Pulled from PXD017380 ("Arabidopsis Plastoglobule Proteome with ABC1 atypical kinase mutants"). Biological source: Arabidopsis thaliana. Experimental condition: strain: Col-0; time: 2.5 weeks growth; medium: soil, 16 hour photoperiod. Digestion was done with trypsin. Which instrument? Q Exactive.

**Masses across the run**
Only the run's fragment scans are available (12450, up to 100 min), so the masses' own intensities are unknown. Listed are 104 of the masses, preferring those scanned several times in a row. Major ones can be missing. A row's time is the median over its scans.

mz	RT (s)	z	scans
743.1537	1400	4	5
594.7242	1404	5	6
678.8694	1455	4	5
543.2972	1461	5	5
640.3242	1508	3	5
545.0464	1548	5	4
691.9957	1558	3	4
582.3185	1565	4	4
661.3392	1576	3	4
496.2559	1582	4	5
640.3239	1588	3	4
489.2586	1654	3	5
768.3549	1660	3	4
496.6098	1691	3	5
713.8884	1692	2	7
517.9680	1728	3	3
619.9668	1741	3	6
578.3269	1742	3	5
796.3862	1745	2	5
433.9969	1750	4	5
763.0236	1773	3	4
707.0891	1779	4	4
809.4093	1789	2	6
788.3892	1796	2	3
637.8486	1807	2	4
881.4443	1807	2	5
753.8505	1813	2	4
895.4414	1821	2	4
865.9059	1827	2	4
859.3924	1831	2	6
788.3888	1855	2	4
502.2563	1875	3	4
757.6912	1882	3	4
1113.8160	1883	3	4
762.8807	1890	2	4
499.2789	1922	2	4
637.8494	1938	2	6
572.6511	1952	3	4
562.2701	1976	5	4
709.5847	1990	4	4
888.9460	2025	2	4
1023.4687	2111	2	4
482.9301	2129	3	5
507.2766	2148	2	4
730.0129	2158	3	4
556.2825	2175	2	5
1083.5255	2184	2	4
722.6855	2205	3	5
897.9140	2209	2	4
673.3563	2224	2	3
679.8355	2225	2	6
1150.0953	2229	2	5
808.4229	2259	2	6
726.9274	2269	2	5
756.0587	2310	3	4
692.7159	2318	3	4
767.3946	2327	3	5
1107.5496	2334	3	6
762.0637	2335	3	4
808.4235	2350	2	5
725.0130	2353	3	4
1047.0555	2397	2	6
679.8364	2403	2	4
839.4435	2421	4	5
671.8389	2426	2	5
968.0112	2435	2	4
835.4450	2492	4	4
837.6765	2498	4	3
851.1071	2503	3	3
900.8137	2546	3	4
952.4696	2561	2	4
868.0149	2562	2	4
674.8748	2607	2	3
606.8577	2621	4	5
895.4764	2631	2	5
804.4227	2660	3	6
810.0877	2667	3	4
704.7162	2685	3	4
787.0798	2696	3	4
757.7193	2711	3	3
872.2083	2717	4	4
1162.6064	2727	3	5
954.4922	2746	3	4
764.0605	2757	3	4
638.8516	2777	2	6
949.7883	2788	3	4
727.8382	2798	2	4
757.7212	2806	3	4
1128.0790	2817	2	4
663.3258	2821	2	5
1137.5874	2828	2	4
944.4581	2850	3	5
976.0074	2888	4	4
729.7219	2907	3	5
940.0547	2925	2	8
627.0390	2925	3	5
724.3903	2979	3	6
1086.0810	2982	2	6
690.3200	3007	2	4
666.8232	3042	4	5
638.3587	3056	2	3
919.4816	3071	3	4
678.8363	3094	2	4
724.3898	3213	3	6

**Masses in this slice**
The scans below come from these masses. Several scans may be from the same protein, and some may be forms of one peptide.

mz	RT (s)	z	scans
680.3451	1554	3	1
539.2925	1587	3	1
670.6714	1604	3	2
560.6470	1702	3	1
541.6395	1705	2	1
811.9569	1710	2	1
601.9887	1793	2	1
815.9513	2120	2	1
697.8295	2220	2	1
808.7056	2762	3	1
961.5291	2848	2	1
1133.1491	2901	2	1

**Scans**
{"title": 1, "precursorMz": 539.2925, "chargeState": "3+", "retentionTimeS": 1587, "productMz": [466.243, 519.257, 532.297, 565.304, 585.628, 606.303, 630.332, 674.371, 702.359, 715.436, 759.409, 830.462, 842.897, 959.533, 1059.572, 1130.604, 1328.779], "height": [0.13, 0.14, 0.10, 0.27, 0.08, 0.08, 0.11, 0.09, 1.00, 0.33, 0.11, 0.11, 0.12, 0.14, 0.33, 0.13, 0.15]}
Suggested sequence: VLGSEATQDPTKLEK (prob. 90%)
Protein: Protein RDM16 (RDM16, Q9C7E7)
Peaks accounted for:
630.332,y11++
702.359,y13++
715.436,y6+
830.462,y7+
1059.572,y9+
1130.604,y10+

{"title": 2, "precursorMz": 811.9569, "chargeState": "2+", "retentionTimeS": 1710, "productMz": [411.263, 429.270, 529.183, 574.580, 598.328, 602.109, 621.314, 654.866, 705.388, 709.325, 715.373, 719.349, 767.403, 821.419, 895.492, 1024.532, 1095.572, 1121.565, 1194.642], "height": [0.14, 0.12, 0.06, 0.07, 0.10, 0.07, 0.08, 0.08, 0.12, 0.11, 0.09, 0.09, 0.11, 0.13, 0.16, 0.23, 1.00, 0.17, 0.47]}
Suggested sequence: ITTLVAEKESYIQK (prob. 90%)
Protein: MAR-binding filament-like protein 1 (MFP1, Q9LW85)
Peaks accounted for:
411.263,b4-H2O+
429.270,b4+
767.403,y6+
895.492,y7+
1024.532,y8+
1095.572,y9+
1194.642,y10+

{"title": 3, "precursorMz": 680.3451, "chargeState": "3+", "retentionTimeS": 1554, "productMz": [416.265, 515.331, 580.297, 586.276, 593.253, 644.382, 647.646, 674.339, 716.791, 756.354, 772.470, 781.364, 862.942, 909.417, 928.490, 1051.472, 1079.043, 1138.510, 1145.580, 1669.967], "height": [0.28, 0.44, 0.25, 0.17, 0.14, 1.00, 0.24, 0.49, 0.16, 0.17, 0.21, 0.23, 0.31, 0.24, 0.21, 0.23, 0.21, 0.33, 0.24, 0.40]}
Suggested sequence: VNTH(+57.02)ASNLEDEKEVLQR (prob. 70%)
Protein: MAR-binding filament-like protein 1 (MFP1, Q9LW85), if the peptide is right
Peaks accounted for:
416.265,y3+
515.331,y4+
644.382,y5+
674.339,parent-H2O+++
772.470,y6+
781.364,b7+
862.942,y14++
1138.510,b10+
1145.580,y9+

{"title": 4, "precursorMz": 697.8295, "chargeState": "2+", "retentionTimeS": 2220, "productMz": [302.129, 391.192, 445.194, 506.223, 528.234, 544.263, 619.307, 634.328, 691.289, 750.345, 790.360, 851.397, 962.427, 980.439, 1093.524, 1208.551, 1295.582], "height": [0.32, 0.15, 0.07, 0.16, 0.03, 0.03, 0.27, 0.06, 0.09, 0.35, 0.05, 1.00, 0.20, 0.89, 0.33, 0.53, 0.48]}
Suggested sequence: VSDLETMLDESR (prob. 99%)
Protein: MAR-binding filament-like protein 1 (MFP1, Q9LW85)
Peaks accounted for:
391.192,y3+
445.194,internal SDLE
506.223,y4+
544.263,b5+
619.307,y5+
750.345,y6+
851.397,y7+
962.427,y8-H2O+
980.439,y8+
1093.524,y9+
1208.551,y10+
1295.582,y11+

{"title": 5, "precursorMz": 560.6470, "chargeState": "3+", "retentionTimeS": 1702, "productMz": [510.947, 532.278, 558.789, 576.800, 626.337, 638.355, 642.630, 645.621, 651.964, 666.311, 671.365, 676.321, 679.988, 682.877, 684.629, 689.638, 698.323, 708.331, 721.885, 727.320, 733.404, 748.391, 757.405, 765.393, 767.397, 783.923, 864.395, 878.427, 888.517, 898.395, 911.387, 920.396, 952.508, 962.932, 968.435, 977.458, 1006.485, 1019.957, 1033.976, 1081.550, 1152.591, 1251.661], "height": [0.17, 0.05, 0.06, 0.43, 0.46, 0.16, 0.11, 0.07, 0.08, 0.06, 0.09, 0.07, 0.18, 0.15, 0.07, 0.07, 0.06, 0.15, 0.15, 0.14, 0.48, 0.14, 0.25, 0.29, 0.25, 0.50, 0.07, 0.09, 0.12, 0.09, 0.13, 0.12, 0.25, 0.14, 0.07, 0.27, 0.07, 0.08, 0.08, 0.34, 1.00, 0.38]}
Relative to scan 2, this peptide measures about 57.02 Da heavier. Recurring here: that scan's y6+. Moved by the same mass: that scan's y7+ to 952.508, y8+ to 1081.550, y9+ to 1152.591, y10+ to 1251.661.
Suggested sequence: ITTLVAEK(+57.02)ESYIQK (prob. 75%)
Protein: MAR-binding filament-like protein 1 (MFP1, Q9LW85), if the peptide is right
Peaks accounted for:
532.278,y8-H2O++
576.800,y9++
626.337,y10++
638.355,y5+
682.877,y11++
733.404,y12++
767.397,y6+
783.923,y13++
952.508,y7+
1081.550,y8+
1152.591,y9+
1251.661,y10+

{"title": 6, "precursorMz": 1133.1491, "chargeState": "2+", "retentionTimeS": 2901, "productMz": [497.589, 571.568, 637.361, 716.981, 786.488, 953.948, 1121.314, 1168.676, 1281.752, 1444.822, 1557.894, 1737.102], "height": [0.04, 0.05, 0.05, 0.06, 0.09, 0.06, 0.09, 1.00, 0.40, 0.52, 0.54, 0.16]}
Suggested sequence: APESPLLLYLPGIDGTGLGLIR (prob. 60%)
Protein: Esterase/lipase/thioesterase family protein (ELT4, Q9FLL7), if the peptide is right
Peaks accounted for:
637.361,internal PESPLL
786.488,y8+
1168.676,y12+
1281.752,y13+
1444.822,y14+
1557.894,y15+

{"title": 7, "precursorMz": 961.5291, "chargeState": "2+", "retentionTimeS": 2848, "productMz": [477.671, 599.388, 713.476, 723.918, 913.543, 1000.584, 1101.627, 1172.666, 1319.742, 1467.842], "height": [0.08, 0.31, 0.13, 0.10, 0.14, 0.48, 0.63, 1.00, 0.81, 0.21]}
Suggested sequence: GLLGDFFATSSNLPTLIR (prob. 90%)
Protein: Esterase/lipase/thioesterase family protein (ELT4, Q9FLL7)
Peaks accounted for:
599.388,y5+
913.543,y8+
1000.584,y9+
1101.627,y10+
1172.666,y11+
1319.742,y12+

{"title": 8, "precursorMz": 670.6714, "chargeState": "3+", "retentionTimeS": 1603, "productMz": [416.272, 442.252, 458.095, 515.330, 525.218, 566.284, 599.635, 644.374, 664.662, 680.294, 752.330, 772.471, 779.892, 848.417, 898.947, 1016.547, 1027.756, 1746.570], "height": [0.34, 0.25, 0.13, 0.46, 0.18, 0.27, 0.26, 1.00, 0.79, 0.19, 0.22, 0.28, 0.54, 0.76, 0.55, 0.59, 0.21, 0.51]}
Suggested sequence: VNTHAS(+27.99)NLEDEKEVLQR (prob. 85%)
Protein: MAR-binding filament-like protein 1 (MFP1, Q9LW85)
Peaks accounted for:
442.252,y7-H2O++
515.330,y4+
599.635,y15+++
644.374,y5+
664.662,parent-H2O+++
752.330,b7+
772.471,y6+
779.892,y13++
848.417,y14++
898.947,y15++
1016.547,y8+

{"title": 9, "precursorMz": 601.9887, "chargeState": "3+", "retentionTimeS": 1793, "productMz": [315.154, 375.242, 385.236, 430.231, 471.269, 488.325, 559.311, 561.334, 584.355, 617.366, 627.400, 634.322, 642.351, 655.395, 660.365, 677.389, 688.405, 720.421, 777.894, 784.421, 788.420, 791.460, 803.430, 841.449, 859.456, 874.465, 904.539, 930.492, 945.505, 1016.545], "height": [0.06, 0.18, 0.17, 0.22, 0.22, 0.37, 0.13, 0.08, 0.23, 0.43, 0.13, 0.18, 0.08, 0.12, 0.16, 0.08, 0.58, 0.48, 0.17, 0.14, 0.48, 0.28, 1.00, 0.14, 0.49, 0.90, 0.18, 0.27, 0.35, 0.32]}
Suggested sequence: KLTSETQAAADAELISR (prob. 99%)
Protein: MAR-binding filament-like protein 1 (MFP1, Q9LW85)
Peaks accounted for:
375.242,y3+
430.231,b8++
488.325,y4+
559.311,b5+
617.366,y5+
642.351,b6-H2O+
660.365,b6+
688.405,y6+
788.420,b7+
803.430,y7+
841.449,b8-H2O+
859.456,b8+
874.465,y8+
930.492,b9+
945.505,y9+
1016.545,y10+

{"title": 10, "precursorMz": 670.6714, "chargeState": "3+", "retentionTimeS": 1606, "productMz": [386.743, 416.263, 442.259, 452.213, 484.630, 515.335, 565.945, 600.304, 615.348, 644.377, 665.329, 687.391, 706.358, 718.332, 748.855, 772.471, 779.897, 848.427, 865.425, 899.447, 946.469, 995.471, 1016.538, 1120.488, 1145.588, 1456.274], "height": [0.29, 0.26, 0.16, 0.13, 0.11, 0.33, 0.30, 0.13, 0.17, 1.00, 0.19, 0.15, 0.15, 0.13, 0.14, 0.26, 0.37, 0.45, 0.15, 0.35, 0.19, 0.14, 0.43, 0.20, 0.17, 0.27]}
Same precursor as scan 8 and at about the same time. The peaks in common include scan 8's y4+, y5+, y6+, y8+, y13++ and y14++.
Suggested sequence: VNTHAS(+27.99)NLEDEKEVLQR (prob. 85%)
Protein: MAR-binding filament-like protein 1 (MFP1, Q9LW85)
Peaks accounted for:
386.743,y6++
416.263,y3+
442.259,y7-H2O++
515.335,y4+
644.377,y5+
772.471,y6+
779.897,y13++
848.427,y14++
865.425,b8+
1016.538,y8+
1145.588,y9+

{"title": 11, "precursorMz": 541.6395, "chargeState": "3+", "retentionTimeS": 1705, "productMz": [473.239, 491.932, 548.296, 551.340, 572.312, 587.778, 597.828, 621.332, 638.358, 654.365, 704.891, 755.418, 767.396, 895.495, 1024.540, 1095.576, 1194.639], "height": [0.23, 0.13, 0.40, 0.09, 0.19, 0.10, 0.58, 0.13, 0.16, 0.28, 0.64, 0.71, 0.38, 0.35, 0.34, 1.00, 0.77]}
The same neutral mass as scan 2, in a different charge state and at about the same time. Recurring here: that scan's y6+, y7+, y8+, y9+ and y10+.
Suggested sequence: ITTLVAEKESYIQK (prob. 99%)
Protein: MAR-binding filament-like protein 1 (MFP1, Q9LW85)
Peaks accounted for:
548.296,y9++
597.828,y10++
621.332,y5-NH3+
638.358,y5+
654.365,y11++
704.891,y12++
755.418,y13++
767.396,y6+
895.495,y7+
1024.540,y8+
1095.576,y9+
1194.639,y10+

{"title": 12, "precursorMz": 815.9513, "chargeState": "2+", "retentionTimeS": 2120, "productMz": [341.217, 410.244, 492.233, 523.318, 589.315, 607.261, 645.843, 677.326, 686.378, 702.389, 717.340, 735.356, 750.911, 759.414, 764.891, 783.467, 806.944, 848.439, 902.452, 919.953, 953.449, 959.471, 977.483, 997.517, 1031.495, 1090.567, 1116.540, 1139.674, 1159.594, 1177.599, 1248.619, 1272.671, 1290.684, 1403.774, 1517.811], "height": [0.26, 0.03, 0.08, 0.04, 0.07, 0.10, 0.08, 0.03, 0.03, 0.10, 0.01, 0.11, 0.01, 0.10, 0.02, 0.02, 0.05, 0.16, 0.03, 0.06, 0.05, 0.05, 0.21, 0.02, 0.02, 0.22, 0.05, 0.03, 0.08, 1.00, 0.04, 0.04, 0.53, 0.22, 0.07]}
Suggested sequence: INLLSLELKDSEEK (prob. 99%)
Protein: MAR-binding filament-like protein 1 (MFP1, Q9LW85)
Peaks accounted for:
341.217,b3+
492.233,y4+
607.261,y5+
645.843,y11++
702.389,y12++
717.340,y6-H2O+
735.356,y6+
759.414,y13++
783.467,b7+
806.944,parent-H2O++
848.439,y7+
959.471,y8-H2O+
977.483,y8+
1090.567,y9+
1139.674,b10+
1159.594,y10-H2O+
1177.599,y10+
1272.671,y11-H2O+
1290.684,y11+
1403.774,y12+
1517.811,y13+

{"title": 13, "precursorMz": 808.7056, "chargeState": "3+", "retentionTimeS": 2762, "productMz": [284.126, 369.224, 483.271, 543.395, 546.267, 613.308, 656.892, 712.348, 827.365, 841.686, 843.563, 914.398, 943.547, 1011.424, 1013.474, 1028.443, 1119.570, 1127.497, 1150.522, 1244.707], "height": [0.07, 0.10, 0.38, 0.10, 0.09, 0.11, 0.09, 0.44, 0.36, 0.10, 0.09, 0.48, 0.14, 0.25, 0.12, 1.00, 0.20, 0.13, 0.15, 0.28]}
Suggested sequence: SLTDFLTEAGDFVNSDGGDGGPPR (prob. 90%)
Protein: Esterase/lipase/thioesterase family protein (ELT4, Q9FLL7)
Peaks accounted for:
369.224,y3+
483.271,y5+
546.267,b5-H2O+
712.348,y8+
827.365,y9+
914.398,y10+
1011.424,y11-NH3+
1028.443,y11+
1127.497,y12+
1150.522,b11+

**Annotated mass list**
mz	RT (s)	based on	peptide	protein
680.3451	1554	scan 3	VNTH(+57.02)ASNLEDEKEVLQR (uncertain)	MFP1, if the peptide is right
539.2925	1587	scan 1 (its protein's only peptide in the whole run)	VLGSEATQDPTKLEK	RDM16 (rests on one peptide)
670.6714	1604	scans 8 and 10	VNTHAS(+27.99)NLEDEKEVLQR	MFP1
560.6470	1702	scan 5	ITTLVAEK(+57.02)ESYIQK (uncertain)	MFP1, if the peptide is right
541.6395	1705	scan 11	ITTLVAEKESYIQK	MFP1
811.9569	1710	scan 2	ITTLVAEKESYIQK	MFP1
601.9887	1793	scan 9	KLTSETQAAADAELISR	MFP1
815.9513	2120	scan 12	INLLSLELKDSEEK	MFP1
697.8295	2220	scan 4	VSDLETMLDESR	MFP1
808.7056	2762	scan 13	SLTDFLTEAGDFVNSDGGDGGPPR	ELT4
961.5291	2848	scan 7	GLLGDFFATSSNLPTLIR	ELT4
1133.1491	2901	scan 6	APESPLLLYLPGIDGTGLGLIR (uncertain)	ELT4, if the peptide is right

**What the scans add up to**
- Scans 2, 4, 8, 9, 10, 11 and 12: 5 peptides of MAR-binding filament-like protein 1 (MFP1, Q9LW85). These scans cover residues 271-284, 348-361, 373-389, 457-468 and 618-634 of its 726 residues. Scans 3 and 5 may belong here too.
- Scans 7 and 13: 2 peptides of Esterase/lipase/thioesterase family protein (ELT4, Q9FLL7). These scans cover residues 72-95 and 263-280 of its 689 residues. Scan 6 may belong here too.